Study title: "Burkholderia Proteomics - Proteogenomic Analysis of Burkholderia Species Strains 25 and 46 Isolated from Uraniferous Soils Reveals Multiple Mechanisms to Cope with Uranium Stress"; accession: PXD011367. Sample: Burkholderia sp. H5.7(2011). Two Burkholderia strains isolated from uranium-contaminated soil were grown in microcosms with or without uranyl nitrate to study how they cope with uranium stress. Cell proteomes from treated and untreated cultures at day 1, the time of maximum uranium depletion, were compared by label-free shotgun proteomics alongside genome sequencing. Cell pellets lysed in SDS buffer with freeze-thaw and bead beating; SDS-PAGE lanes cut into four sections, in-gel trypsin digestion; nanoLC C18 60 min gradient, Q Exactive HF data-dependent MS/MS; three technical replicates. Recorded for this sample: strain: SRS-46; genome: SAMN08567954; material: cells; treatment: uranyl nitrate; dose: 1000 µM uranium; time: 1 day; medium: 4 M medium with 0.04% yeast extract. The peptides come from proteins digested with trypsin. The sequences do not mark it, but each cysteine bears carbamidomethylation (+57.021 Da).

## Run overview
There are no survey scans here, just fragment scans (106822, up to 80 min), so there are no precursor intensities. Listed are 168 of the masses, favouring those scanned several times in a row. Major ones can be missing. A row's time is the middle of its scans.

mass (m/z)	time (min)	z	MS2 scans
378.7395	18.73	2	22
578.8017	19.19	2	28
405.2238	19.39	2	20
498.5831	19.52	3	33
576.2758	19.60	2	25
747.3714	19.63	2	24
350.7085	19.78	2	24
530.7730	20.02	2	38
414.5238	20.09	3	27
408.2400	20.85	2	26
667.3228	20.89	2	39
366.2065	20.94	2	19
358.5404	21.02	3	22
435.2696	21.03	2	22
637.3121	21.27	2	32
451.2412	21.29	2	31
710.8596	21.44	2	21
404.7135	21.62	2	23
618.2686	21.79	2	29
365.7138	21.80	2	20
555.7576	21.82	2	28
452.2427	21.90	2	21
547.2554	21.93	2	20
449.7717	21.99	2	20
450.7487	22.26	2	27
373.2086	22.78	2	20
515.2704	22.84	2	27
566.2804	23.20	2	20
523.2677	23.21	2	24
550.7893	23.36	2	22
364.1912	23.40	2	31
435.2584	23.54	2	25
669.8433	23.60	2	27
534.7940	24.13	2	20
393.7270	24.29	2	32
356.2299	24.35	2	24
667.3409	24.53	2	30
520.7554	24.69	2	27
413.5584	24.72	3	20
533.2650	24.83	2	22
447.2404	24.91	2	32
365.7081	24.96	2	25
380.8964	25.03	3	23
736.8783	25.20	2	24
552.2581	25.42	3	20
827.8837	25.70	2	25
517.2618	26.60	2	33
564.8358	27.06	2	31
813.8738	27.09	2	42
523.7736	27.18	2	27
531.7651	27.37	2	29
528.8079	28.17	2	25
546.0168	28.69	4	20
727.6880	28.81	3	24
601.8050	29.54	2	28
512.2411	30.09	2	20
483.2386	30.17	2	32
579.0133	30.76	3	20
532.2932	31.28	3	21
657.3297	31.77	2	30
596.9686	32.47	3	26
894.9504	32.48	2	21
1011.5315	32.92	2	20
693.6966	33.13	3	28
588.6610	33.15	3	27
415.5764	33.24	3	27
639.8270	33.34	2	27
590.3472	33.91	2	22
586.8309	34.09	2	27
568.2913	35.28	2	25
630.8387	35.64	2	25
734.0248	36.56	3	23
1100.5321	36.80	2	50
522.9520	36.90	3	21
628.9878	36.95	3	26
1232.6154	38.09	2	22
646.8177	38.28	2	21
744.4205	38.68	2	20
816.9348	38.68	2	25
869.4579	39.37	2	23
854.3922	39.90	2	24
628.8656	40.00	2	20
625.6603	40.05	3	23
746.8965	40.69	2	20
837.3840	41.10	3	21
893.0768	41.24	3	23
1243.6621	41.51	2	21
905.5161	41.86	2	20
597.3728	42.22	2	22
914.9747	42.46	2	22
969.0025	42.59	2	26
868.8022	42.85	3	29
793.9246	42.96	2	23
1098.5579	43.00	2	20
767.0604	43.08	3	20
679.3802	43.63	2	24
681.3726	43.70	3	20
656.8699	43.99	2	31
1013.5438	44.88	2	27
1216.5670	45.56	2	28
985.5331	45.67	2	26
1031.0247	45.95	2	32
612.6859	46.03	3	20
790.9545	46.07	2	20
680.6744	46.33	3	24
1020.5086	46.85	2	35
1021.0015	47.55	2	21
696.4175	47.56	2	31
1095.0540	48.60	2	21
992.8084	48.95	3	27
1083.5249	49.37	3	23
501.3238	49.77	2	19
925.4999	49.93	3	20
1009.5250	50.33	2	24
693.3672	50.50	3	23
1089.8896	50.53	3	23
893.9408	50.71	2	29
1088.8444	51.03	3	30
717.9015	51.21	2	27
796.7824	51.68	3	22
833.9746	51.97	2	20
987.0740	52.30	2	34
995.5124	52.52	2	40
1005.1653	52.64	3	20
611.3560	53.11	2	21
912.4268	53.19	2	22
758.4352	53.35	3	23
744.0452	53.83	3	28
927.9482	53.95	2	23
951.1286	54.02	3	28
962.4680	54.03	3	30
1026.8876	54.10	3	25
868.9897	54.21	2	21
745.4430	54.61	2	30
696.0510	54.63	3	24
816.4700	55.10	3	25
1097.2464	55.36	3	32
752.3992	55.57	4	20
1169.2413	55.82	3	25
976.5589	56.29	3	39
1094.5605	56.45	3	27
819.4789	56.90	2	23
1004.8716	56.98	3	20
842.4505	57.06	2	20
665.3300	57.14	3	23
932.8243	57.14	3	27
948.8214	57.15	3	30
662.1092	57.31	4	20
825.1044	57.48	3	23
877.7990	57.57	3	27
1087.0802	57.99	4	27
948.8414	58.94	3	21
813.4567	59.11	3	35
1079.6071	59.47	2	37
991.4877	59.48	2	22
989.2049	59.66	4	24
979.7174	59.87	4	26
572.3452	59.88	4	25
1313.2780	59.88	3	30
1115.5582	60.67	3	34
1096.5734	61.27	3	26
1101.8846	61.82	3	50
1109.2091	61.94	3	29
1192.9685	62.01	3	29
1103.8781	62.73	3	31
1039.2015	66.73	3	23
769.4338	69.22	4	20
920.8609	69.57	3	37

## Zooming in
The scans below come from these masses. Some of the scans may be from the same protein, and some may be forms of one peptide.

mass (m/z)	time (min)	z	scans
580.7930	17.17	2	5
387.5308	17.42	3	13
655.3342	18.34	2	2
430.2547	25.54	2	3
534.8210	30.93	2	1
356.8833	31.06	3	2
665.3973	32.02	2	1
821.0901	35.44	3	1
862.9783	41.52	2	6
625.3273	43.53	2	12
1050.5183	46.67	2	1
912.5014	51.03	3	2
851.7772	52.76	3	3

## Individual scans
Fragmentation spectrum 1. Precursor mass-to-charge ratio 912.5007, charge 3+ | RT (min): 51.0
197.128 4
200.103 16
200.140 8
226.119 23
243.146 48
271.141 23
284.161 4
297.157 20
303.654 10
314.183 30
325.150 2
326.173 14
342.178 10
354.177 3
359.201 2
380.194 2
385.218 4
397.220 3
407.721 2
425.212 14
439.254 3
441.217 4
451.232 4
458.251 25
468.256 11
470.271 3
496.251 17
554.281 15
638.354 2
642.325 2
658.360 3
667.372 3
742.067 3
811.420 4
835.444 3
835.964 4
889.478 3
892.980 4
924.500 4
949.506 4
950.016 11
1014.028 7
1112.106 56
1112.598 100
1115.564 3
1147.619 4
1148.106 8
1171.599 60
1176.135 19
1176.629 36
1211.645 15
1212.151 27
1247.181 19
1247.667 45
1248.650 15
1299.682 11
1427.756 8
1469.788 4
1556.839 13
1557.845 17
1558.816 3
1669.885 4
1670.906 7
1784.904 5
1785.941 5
Peak assignments:
- 200.103: int. AAG
- 226.119: b2-NH3
- 243.146: b2
- 271.141: int. AAGA
- 297.157: b3-NH3
- 314.183: b3
- 326.173: int. PVE
- 385.218: b4
- 425.212: b5-NH3
- 441.217: y3-NH3
- 451.232: y7-NH3 2+
- 458.251: y3
- 496.251: b6-NH3
- 658.360: y5
- 835.964: b18-H2O 2+
- 949.506: y17 2+
- 1014.028: y18 2+
- 1112.106: y20 2+
- 1112.598: y20 2+ M+1
- 1147.619: y21 2+
- 1176.135: y22 2+
- 1176.629: y22 2+ M+1
- 1211.645: y23 2+
- 1212.151: y23 2+ M+1
- 1247.181: y24 2+
- 1670.906: b18-H2O
Candidate: AK(+43.01)AAGAPVEVDIGALKPGEM(+15.99)LTVPWR [low, 40%] or another sequence or form [low, 60%]

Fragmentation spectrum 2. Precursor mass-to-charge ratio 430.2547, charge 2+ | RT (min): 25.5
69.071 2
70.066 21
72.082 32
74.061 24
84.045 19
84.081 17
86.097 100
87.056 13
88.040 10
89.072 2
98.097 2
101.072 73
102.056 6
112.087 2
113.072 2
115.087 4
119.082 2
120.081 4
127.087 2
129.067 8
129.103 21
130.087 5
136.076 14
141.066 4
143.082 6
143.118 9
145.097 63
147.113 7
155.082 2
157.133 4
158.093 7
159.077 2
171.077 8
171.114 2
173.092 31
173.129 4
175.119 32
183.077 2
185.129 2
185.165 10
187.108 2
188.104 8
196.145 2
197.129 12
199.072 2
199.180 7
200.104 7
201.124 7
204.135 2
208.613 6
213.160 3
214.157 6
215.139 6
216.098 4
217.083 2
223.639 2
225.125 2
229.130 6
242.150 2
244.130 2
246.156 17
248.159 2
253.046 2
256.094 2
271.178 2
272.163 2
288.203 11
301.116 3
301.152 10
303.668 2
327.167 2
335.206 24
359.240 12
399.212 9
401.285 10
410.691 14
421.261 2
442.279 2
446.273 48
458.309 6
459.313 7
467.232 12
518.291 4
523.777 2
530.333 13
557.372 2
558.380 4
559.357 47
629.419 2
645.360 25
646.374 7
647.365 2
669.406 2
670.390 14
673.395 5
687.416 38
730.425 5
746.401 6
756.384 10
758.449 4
Peak assignments:
- 74.061: a1
- 84.045: imm(Q-NH3)
- 86.097: imm(L/I)
- 101.072: imm(Q)
- 112.087: imm(R-NH3)
- 145.097: a2
- 155.082: b2-H2O
- 157.133: int. IA-CO
- 158.093: y1-NH3
- 173.092: b2
- 173.129: int. LS-CO
- 175.119: y1
- 185.129: int. IA
- 200.104: int. AQ
- 201.124: int. LS
- 214.157: int. QL-CO
- 223.639: y4 2+
- 229.130: y2-NH3
- 242.150: int. QL
- 246.156: y2
- 271.178: y5-H2O 2+
- 272.163: int. SIA
- 301.152: b3
- 335.206: y6-H2O 2+
- 359.240: y3
- 446.273: y4
- 559.357: y5
- 669.406: y6-H2O
- 670.390: y6-NH3
- 687.416: y6
- 758.449: y7
Candidate: TAQLSIAR [very high, 99%]

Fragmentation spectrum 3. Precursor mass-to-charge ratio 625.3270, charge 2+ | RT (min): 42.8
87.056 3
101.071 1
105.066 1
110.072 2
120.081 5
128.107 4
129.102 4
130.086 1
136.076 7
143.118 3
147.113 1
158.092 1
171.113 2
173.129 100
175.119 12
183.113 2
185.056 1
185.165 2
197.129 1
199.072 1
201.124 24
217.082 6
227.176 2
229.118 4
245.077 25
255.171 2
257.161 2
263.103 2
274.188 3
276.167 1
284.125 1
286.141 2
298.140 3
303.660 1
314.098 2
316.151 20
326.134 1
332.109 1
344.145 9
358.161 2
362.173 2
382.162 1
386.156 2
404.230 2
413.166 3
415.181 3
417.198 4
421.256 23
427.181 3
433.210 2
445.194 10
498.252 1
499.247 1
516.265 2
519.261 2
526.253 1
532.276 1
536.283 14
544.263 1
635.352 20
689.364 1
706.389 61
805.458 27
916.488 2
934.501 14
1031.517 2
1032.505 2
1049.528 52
Peak assignments:
- 120.081: imm(F)
- 143.118: int. VA-CO
- 158.092: y1-NH3
- 171.113: int. VA
- 173.129: a2
- 175.119: y1
- 183.113: b2-H2O
- 201.124: b2
- 217.082: int. DE-CO
- 229.118: int. ID
- 245.077: int. DE
- 257.161: y2-NH3
- 263.103: int. DF
- 274.188: y2
- 286.141: int. AVD
- 298.140: b3-H2O
- 316.151: b3
- 326.134: int. DEV-H2O
- 344.145: int. DEV
- 358.161: int. IDE
- 362.173: int. VDF
- 404.230: y3-NH3
- 415.181: int. DEVA
- 417.198: a4
- 421.256: y3
- 427.181: b4-H2O
- 433.210: int. AVDF
- 445.194: b4
- 516.265: y9-H2O 2+
- 519.261: y4-NH3
- 526.253: b5-H2O
- 536.283: y4
- 544.263: b5
- 635.352: y5
- 689.364: y6-NH3
- 706.389: y6
- 805.458: y7
- 916.488: y8-H2O
- 934.501: y8
- 1031.517: y9-H2O
- 1032.505: y9-NH3
- 1049.528: y9
Candidate: SIDEVAVDFVR [moderate, 75%] or another sequence or form [very low, 25%]

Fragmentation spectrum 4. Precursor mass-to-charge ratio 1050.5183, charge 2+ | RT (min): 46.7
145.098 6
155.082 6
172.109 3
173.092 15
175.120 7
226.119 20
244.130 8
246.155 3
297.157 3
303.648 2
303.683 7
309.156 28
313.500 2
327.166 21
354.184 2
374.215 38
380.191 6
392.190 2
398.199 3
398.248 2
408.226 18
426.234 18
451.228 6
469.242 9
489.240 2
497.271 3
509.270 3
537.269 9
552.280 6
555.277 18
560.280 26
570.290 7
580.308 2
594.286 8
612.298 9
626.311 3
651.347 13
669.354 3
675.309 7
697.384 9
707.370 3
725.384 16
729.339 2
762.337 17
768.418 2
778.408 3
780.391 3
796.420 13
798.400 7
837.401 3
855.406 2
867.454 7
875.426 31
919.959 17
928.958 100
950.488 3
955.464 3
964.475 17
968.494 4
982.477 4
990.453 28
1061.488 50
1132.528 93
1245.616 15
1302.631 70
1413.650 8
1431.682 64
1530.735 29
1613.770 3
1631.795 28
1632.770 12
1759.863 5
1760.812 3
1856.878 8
Peak assignments:
- 175.120: y1
- 226.119: int. APG
- 246.155: y2
- 297.157: int. APGA
- 327.166: int. PGAT
- 374.215: y4
- 426.234: int. PGATV
- 489.240: y5
- 555.277: int. PGATVE
- 560.280: y6
- 675.309: y7
- 762.337: y8
- 875.426: y9
- 950.488: b11-H2O
- 968.494: b11
- 990.453: y10
- 1061.488: y11
- 1132.528: y12
Candidate: SVAPGATVEGVAADLSDADGAAR [high, 90%] or SVAPAGTVEGVAADLSDADGAAR [very low, 10%]
The peaks leave doubt about the order of one residue pair.

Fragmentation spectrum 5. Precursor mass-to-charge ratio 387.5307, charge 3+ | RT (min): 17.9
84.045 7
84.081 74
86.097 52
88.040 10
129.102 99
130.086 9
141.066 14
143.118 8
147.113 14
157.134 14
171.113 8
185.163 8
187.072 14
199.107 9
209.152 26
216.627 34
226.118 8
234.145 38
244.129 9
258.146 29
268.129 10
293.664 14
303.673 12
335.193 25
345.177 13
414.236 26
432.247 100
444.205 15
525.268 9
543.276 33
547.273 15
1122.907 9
Peak assignments:
- 84.045: imm(E-H2O)
- 84.081: imm(K-NH3)
- 88.040: imm(D)
- 129.102: y1-H2O
- 130.086: y1-NH3
- 143.118: int. VA-CO
- 147.113: y1
- 171.113: int. VA
- 187.072: b2
- 199.107: int. PT
- 216.627: y4 2+
- 234.145: y2
- 244.129: int. DK
- 258.146: int. KE
- 335.193: y3
- 414.236: y4-H2O
- 432.247: y4
- 444.205: b4
- 525.268: b5-H2O
- 543.276: b5
- 547.273: y5
Candidate: ADKEVADPTSK [very high, 99%]

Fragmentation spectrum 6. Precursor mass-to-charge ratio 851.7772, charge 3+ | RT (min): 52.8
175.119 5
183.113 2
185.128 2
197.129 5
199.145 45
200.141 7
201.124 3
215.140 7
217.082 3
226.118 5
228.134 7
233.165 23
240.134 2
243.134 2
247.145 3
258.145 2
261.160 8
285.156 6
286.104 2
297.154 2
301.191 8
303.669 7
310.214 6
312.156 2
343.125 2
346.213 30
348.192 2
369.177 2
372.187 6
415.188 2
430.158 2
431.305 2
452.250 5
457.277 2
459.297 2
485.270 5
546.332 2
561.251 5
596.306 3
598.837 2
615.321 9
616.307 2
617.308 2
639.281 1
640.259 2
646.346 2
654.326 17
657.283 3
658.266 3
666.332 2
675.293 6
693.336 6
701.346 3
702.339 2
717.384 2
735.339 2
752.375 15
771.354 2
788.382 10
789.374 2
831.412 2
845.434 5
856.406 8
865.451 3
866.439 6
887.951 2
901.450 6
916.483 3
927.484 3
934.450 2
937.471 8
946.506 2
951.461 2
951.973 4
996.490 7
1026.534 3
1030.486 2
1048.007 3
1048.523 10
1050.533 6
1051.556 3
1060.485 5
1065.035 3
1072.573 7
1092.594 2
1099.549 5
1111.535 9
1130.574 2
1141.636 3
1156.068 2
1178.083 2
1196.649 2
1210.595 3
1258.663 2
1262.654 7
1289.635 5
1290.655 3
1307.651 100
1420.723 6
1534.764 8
Peak assignments:
- 183.113: int. IS-H2O
- 197.129: int. PV
- 199.145: b2
- 200.141: int. LN-CO
- 201.124: int. IS
- 217.082: int. SE
- 228.134: int. LN
- 233.165: int. FI-CO
- 240.134: int. SGL-H2O
- 247.145: int. VF
- 258.145: int. SGL
- 261.160: int. FI
- 285.156: int. GLN
- 310.214: int. IPV
- 312.156: int. PVD
- 346.213: b3
- 348.192: int. FIS
- 372.187: int. SGLN
- 431.305: a4
- 452.250: y4
- 459.297: b4
- 546.332: b5
- 615.321: y5
- 654.326: y11 2+
- 693.336: int. PVDMIH
- 735.339: y6-NH3
- 752.375: y6
- 831.412: b8-H2O
- 865.451: y7
- 887.951: y16-NH3 2+
- 951.973: y17-H2O 2+
- 996.490: y8
- 1048.007: y19 2+
- 1051.556: b19 2+
- 1111.535: y9
- 1178.083: y21 2+
- 1210.595: y10
- 1289.635: y11-H2O
- 1307.651: y11
- 1420.723: y12
- 1534.764: y13
Candidate: VVFISSESGLNIPVDMIHYGFTK [very high, 99%]

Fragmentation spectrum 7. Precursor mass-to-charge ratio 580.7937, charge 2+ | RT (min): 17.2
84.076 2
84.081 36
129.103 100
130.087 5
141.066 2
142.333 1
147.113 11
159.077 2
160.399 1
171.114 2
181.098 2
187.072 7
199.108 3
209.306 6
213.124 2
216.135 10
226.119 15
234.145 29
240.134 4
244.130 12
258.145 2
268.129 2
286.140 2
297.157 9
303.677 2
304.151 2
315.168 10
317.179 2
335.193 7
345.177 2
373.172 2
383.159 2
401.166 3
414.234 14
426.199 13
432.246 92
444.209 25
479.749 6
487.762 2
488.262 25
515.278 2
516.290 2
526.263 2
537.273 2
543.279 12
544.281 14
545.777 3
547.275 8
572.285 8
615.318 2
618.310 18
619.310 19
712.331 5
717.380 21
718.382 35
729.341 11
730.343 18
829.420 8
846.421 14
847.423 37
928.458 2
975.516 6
The same neutral mass as scan 5, in a different charge state. Shared peaks include that scan's b2, b4, b5, y1, y2, y3, y4 and y5.
Peak assignments:
- 84.081: imm(K-NH3)
- 129.103: y1-H2O
- 130.087: y1-NH3
- 147.113: y1
- 159.077: a2
- 171.114: int. VA
- 181.098: int. PT-H2O
- 187.072: b2
- 199.108: int. PT
- 216.135: y2-H2O
- 234.145: y2
- 240.134: int. KE-H2O
- 244.130: int. DK
- 258.145: int. KE
- 286.140: int. VAD
- 297.157: b3-H2O
- 315.168: b3
- 317.179: y3-H2O
- 335.193: y3
- 373.172: int. DKE
- 401.166: int. DPTS
- 414.234: y4-H2O
- 426.199: b4-H2O
- 432.246: y4
- 444.209: b4
- 487.762: y9 2+
- 543.279: b5
- 547.275: y5
- 572.285: p-NH3 2+
- 618.310: y6
- 717.380: y7
- 729.341: b7
- 846.421: y8
Candidate: ADKEVADPTSK [very high, 99%]

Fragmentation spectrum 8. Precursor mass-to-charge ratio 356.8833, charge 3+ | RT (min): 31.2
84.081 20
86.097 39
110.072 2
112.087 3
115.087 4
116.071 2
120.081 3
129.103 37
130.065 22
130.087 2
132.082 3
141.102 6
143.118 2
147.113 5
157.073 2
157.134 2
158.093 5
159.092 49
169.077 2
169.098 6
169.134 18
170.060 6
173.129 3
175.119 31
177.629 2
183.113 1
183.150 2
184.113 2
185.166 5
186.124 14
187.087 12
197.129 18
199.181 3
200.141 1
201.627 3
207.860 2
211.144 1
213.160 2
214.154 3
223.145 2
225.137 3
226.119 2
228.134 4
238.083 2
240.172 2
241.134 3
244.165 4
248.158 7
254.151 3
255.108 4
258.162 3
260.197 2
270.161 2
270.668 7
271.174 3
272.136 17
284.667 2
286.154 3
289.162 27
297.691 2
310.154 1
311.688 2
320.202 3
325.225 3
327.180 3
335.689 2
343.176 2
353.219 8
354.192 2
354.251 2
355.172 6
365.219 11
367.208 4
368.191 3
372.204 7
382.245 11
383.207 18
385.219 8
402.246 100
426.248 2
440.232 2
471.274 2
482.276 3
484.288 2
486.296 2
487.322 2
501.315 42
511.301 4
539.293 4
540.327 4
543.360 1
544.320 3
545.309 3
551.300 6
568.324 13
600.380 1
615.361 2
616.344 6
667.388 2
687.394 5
Peak assignments:
- 84.081: imm(K-NH3)
- 86.097: imm(L/I)
- 112.087: imm(R-NH3)
- 158.093: y1-NH3
- 159.092: imm(W)
- 169.098: b2-NH3
- 169.134: int. PV-CO
- 175.119: y1
- 183.113: b4-NH3 2+
- 185.166: int. VL-CO
- 186.124: b2
- 197.129: int. PV
- 200.141: int. LN-CO
- 201.627: y3 2+
- 213.160: int. VL
- 228.134: int. LN
- 258.162: int. VW-CO
- 272.136: y2-NH3
- 284.667: b5 2+
- 286.154: int. VW
- 289.162: y2
- 325.225: int. KPV
- 335.689: y5-NH3 2+
- 354.251: a4
- 365.219: b4-NH3
- 382.245: b4
- 383.207: int. PVW
- 385.219: y3-NH3
- 402.246: y3
- 482.276: int. PVWV
- 484.288: y4-NH3
- 501.315: y4
- 511.301: int. KPVW
- 540.327: a5
- 551.300: b5-NH3
- 568.324: b5
- 667.388: b6
- 687.394: y5
Candidate: GKPVWVLNR [very high, 98%]

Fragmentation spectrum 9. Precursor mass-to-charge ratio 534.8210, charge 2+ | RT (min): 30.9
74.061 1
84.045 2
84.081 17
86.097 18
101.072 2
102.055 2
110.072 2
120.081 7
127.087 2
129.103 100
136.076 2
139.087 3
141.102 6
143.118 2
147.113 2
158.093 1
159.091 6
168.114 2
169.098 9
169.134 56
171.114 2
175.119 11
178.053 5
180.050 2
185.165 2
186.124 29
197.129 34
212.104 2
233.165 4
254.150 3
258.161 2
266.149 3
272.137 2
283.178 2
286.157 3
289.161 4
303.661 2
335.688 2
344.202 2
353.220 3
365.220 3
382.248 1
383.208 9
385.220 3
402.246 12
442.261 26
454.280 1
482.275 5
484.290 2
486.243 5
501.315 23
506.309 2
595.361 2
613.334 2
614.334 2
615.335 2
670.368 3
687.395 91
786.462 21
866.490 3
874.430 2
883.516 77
Same neutral mass as scan 8, at another charge and at about the same time. The peaks in common include that scan's b2, b4, y1, y2, y3, y4 and y5.
Peak assignments:
- 84.081: imm(K-NH3)
- 86.097: imm(L/I)
- 158.093: y1-NH3
- 159.091: imm(W)
- 168.114: b2-H2O
- 169.098: b2-NH3
- 169.134: int. PV-CO
- 175.119: y1
- 186.124: b2
- 197.129: int. PV
- 258.161: int. VW-CO
- 266.149: b3-NH3
- 272.137: y2-NH3
- 283.178: b3
- 286.157: int. VW
- 289.161: y2
- 335.688: y5-NH3 2+
- 344.202: y5 2+
- 365.220: b4-NH3
- 382.248: b4
- 383.208: int. PVW
- 385.220: y3-NH3
- 402.246: y3
- 442.261: y7 2+
- 482.275: int. PVWV
- 484.290: y4-NH3
- 501.315: y4
- 506.309: y8 2+
- 595.361: int. PVWVL
- 670.368: y5-NH3
- 687.395: y5
- 786.462: y6
- 866.490: y7-NH3
- 883.516: y7
Candidate: GKPVWVLNR [very high, 99%]

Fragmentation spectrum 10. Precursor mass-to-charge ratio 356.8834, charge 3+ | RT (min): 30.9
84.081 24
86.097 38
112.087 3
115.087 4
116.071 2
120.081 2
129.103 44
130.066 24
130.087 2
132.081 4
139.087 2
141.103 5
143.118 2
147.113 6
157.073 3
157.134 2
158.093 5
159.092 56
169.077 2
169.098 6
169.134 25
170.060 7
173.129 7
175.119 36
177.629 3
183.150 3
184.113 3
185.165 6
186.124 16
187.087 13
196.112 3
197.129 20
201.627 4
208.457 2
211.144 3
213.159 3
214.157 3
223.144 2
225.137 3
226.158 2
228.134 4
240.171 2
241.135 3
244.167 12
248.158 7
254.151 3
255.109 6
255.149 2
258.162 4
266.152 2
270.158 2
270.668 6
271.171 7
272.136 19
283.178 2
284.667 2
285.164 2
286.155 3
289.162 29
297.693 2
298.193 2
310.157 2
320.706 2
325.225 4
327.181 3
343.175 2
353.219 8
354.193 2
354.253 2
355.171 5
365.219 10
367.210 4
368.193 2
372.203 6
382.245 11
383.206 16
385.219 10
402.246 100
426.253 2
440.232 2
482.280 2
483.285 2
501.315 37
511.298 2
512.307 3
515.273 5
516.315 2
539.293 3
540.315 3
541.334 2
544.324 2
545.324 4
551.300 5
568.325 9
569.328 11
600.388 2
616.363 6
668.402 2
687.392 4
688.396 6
The same precursor as scan 8 and at about the same time. The peaks in common include scan 8's b5, b5 2+, y1, y2, y3, y3 2+, y4 and y5.
Peak assignments:
- 84.081: imm(K-NH3)
- 86.097: imm(L/I)
- 112.087: imm(R-NH3)
- 158.093: y1-NH3
- 159.092: imm(W)
- 169.098: b2-NH3
- 169.134: int. PV-CO
- 175.119: y1
- 185.165: int. VL-CO
- 186.124: b2
- 197.129: int. PV
- 201.627: y3 2+
- 213.159: int. VL
- 228.134: int. LN
- 258.162: int. VW-CO
- 266.152: b3-NH3
- 272.136: y2-NH3
- 283.178: b3
- 284.667: b5 2+
- 286.155: int. VW
- 289.162: y2
- 325.225: int. KPV
- 354.253: a4
- 365.219: b4-NH3
- 382.245: b4
- 383.206: int. PVW
- 385.219: y3-NH3
- 402.246: y3
- 482.280: int. PVWV
- 501.315: y4
- 551.300: b5-NH3
- 568.325: b5
- 687.392: y5
Candidate: GKPVWVLNR [very high, 98%]

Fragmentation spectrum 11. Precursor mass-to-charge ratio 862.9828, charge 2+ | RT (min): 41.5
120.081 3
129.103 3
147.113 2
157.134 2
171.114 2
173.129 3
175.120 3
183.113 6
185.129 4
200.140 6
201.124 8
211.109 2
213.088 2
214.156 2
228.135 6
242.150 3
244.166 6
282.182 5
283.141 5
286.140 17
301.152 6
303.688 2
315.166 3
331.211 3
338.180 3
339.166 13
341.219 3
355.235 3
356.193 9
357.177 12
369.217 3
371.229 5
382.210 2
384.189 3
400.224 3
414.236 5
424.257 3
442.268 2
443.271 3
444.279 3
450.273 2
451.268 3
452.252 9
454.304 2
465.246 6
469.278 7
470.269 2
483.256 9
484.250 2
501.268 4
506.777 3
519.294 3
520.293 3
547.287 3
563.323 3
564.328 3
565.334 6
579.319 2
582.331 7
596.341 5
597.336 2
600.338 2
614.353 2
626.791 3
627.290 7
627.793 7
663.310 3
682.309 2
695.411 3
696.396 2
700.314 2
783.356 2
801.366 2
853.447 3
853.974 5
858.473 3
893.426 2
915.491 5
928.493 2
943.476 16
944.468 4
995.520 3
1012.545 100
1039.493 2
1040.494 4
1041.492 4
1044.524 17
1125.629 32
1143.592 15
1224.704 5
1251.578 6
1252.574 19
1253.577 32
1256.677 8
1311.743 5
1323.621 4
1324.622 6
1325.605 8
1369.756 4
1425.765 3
Peak assignments:
- 173.129: a2
- 175.120: y1
- 183.113: b2-H2O
- 201.124: b2
- 282.182: b3-H2O
- 283.141: int. VNS-H2O
- 286.140: int. EGV
- 301.152: int. VNS
- 315.166: int. TVN
- 331.211: y3
- 369.217: int. GPTL
- 414.236: b4
- 483.256: b5-H2O
- 501.268: b5
- 506.777: y10 2+
- 547.287: y5
- 563.323: y11 2+
- 582.331: b6-H2O
- 600.338: b6
- 695.411: b7-H2O
- 696.396: b7-NH3
- 853.974: p-H2O 2+
- 858.473: y8
- 915.491: y9
- 995.520: y10-NH3
- 1012.545: y10
- 1125.629: y11
- 1224.704: y12
- 1311.743: y13
- 1425.765: y14
Candidate: VTVNSVLPGPTLSEGVR [very high, 99%]
Likely co-fragmented peptide: QVQLLVTPSDEASLPK, charge 2, m/z 862.97; its peaks: y1 147.113, b2 228.135, y2 244.166, b3 356.193, b4 469.278, y9 943.476, y10 1044.524, y11 1143.592, y12 1256.677, y13 1369.756

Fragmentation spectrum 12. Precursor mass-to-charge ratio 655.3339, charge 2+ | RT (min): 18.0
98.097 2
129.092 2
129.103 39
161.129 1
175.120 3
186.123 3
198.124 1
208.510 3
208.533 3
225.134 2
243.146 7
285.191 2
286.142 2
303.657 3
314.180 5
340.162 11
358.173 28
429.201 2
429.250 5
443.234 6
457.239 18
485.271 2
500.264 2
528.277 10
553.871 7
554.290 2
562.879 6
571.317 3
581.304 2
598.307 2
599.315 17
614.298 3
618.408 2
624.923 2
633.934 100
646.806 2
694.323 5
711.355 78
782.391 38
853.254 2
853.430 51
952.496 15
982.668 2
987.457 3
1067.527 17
Peak assignments:
- 175.120: y1
- 186.123: int. GK
- 225.134: b3-H2O
- 243.146: b3
- 286.142: int. DVA
- 340.162: b4-H2O
- 358.173: b4
- 443.234: y4
- 457.239: b5
- 528.277: b6
- 571.317: a7
- 581.304: b7-H2O
- 598.307: y12 2+
- 599.315: b7
- 614.298: y6
- 694.323: y7-NH3
- 711.355: y7
- 782.391: y8
- 853.430: y9
- 952.496: y10
- 1067.527: y11
Candidate: GGKDVAAPGNPNGR [very high, 99%]

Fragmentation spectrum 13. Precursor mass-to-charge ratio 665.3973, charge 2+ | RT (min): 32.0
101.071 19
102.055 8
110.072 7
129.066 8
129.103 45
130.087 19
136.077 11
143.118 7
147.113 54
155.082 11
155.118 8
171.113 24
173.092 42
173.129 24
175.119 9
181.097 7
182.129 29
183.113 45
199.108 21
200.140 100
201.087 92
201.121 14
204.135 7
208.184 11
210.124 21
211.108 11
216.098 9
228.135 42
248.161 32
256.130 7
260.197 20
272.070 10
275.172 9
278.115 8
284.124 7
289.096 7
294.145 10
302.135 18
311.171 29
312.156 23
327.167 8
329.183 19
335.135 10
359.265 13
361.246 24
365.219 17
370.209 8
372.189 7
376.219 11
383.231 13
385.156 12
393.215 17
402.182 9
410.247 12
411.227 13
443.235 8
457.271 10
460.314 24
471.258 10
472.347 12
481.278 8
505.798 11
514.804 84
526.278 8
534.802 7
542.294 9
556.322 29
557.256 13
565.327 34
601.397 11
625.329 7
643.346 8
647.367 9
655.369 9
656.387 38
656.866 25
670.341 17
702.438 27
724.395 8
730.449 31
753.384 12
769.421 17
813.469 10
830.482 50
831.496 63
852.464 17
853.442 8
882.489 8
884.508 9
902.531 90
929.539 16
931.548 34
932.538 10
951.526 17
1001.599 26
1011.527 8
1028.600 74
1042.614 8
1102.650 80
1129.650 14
Peak assignments:
- 101.071: a1
- 129.103: y1-H2O
- 130.087: y1-NH3
- 143.118: int. VA-CO
- 147.113: y1
- 155.082: int. AT-H2O
- 171.113: int. VA
- 173.092: int. AT
- 200.140: a2
- 210.124: b2-H2O
- 211.108: b2-NH3
- 228.135: b2
- 248.161: y2
- 311.171: b3-H2O
- 312.156: b3-NH3
- 329.183: b3
- 361.246: y3
- 370.209: int. GNVV
- 372.189: int. TGNV
- 411.227: b4-NH3
- 460.314: y4
- 481.278: b5-H2O
- 656.387: p-H2O 2+
- 730.449: y7
- 753.384: b8-H2O
- 831.496: y8
- 852.464: b9-H2O
- 853.442: b9-NH3
- 902.531: y9
- 951.526: b10-H2O
- 1001.599: y10
- 1102.650: y11
Candidate: QVTVATGNVVITK [high, 90%]
Likely co-fragmented peptide: AETPTQTEIVIK, charge 2, m/z 665.37; its peaks: b2 201.087, y2 260.197, b3 302.135, y3 359.265, y4 472.347, y5 601.397, y6 702.438, y8 931.548, y9 1028.600, y10 1129.650

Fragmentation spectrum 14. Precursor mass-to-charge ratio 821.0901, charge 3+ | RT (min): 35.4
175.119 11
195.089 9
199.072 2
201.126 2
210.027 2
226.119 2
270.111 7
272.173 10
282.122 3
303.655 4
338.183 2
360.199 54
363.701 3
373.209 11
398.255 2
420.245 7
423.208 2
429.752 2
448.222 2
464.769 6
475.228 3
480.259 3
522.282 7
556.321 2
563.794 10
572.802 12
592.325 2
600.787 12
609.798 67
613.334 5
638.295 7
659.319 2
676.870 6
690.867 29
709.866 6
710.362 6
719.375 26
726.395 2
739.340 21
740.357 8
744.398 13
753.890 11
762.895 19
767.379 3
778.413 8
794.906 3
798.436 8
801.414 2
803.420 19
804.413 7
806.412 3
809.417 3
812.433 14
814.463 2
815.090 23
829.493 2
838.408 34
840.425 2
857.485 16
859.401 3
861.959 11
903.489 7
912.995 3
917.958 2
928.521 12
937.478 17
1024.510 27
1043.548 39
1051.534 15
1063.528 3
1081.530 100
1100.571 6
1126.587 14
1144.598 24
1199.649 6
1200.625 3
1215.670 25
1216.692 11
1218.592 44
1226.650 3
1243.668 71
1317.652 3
Peak assignments:
- 175.119: y1
- 195.089: int. HG
- 201.126: int. TV
- 282.122: int. HGS
- 338.183: int. TVH
- 360.199: y3
- 363.701: b7-H2O 2+
- 373.209: int. STIA
- 398.255: b3
- 420.245: b8-H2O 2+
- 464.769: b9 2+
- 475.228: y4
- 522.282: b10 2+
- 556.321: b5
- 563.794: b11-H2O 2+
- 572.802: b11 2+
- 600.787: y11-H2O 2+
- 609.798: y11 2+
- 613.334: b12-H2O 2+
- 638.295: y5
- 690.867: b13 2+
- 709.866: y13 2+
- 710.362: y13 2+ M+1
- 719.375: b14 2+
- 726.395: b7-H2O
- 739.340: y6
- 744.398: b7
- 753.890: b15-H2O 2+
- 762.895: b15 2+
- 767.379: y14 2+
- 803.420: b16-H2O 2+
- 812.433: b16 2+
- 815.090: p-H2O 3+
- 829.493: a8
- 838.408: y7
- 857.485: b8
- 861.959: b17 2+
- 903.489: b18-H2O 2+
- 928.521: b9
- 937.478: y8
- 1024.510: y9
- 1043.548: b10
- 1051.534: b20 2+
- 1063.528: y10-H2O
- 1081.530: y10
- 1126.587: b11-H2O
- 1144.598: b11
- 1215.670: a12
- 1218.592: y11
- 1226.650: b12-NH3
- 1243.668: b12
- 1317.652: y12
Candidate: RLQGTSTIADTVHGSVVTYDGQR [very high, 99%]

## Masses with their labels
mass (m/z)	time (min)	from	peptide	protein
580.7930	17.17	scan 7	ADKEVADPTSK	Ubiquinol-cytochrome c reductase iron-sulfur subunit (A0A1R1JB37)
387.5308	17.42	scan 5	ADKEVADPTSK	Ubiquinol-cytochrome c reductase iron-sulfur subunit (A0A1R1JB37)
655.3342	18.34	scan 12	GGKDVAAPGNPNGR	lptA
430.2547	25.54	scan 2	TAQLSIAR	KR domain-containing protein (A0A2S8J262)
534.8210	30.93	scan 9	GKPVWVLNR	Ubiquinol-cytochrome c reductase iron-sulfur subunit (A0A1R1JB37)
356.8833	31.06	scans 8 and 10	GKPVWVLNR	Ubiquinol-cytochrome c reductase iron-sulfur subunit (A0A1R1JB37)
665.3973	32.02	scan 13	QVTVATGNVVITK	lptA
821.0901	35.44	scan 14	RLQGTSTIADTVHGSVVTYDGQR	lptA
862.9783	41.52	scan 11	VTVNSVLPGPTLSEGVR	KR domain-containing protein (A0A2S8J262)
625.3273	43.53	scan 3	SIDEVAVDFVR (uncertain)	-
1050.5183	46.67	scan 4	SVAPGATVEGVAADLSDADGAAR	a variant or close relative of KR domain-containing protein (A0A2S8J262)
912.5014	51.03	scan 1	AK(+43.01)AAGAPVEVDIGALKPGEM(+15.99)LTVPWR (only a guess)	Ubiquinol-cytochrome c reductase iron-sulfur subunit (A0A1R1JB37), if the peptide is right
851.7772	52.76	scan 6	VVFISSESGLNIPVDMIHYGFTK	KR domain-containing protein (A0A2S8J262)

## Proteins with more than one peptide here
- Scans 2, 4, 6 and 11: 4 peptides of KR domain-containing protein (C5615_04690, A0A2S8J262, Burkholderia cepacia) or of its close relatives.
- Scans 5, 7, 8, 9 and 10: 2 peptides of Ubiquinol-cytochrome c reductase iron-sulfur subunit (BW685_14815, A0A1R1JB37, Burkholderia ubonensis). These scans cover residues 71-79 and 90-100 of its 206 residues. Scan 1 may belong here too.
- Scans 12, 13 and 14: 3 peptides of Lipopolysaccharide export system protein LptA (lptA, A0A0J5WN96, Burkholderia cepacia). These scans cover residues 62-74, 145-167 and 174-187 of its 221 residues.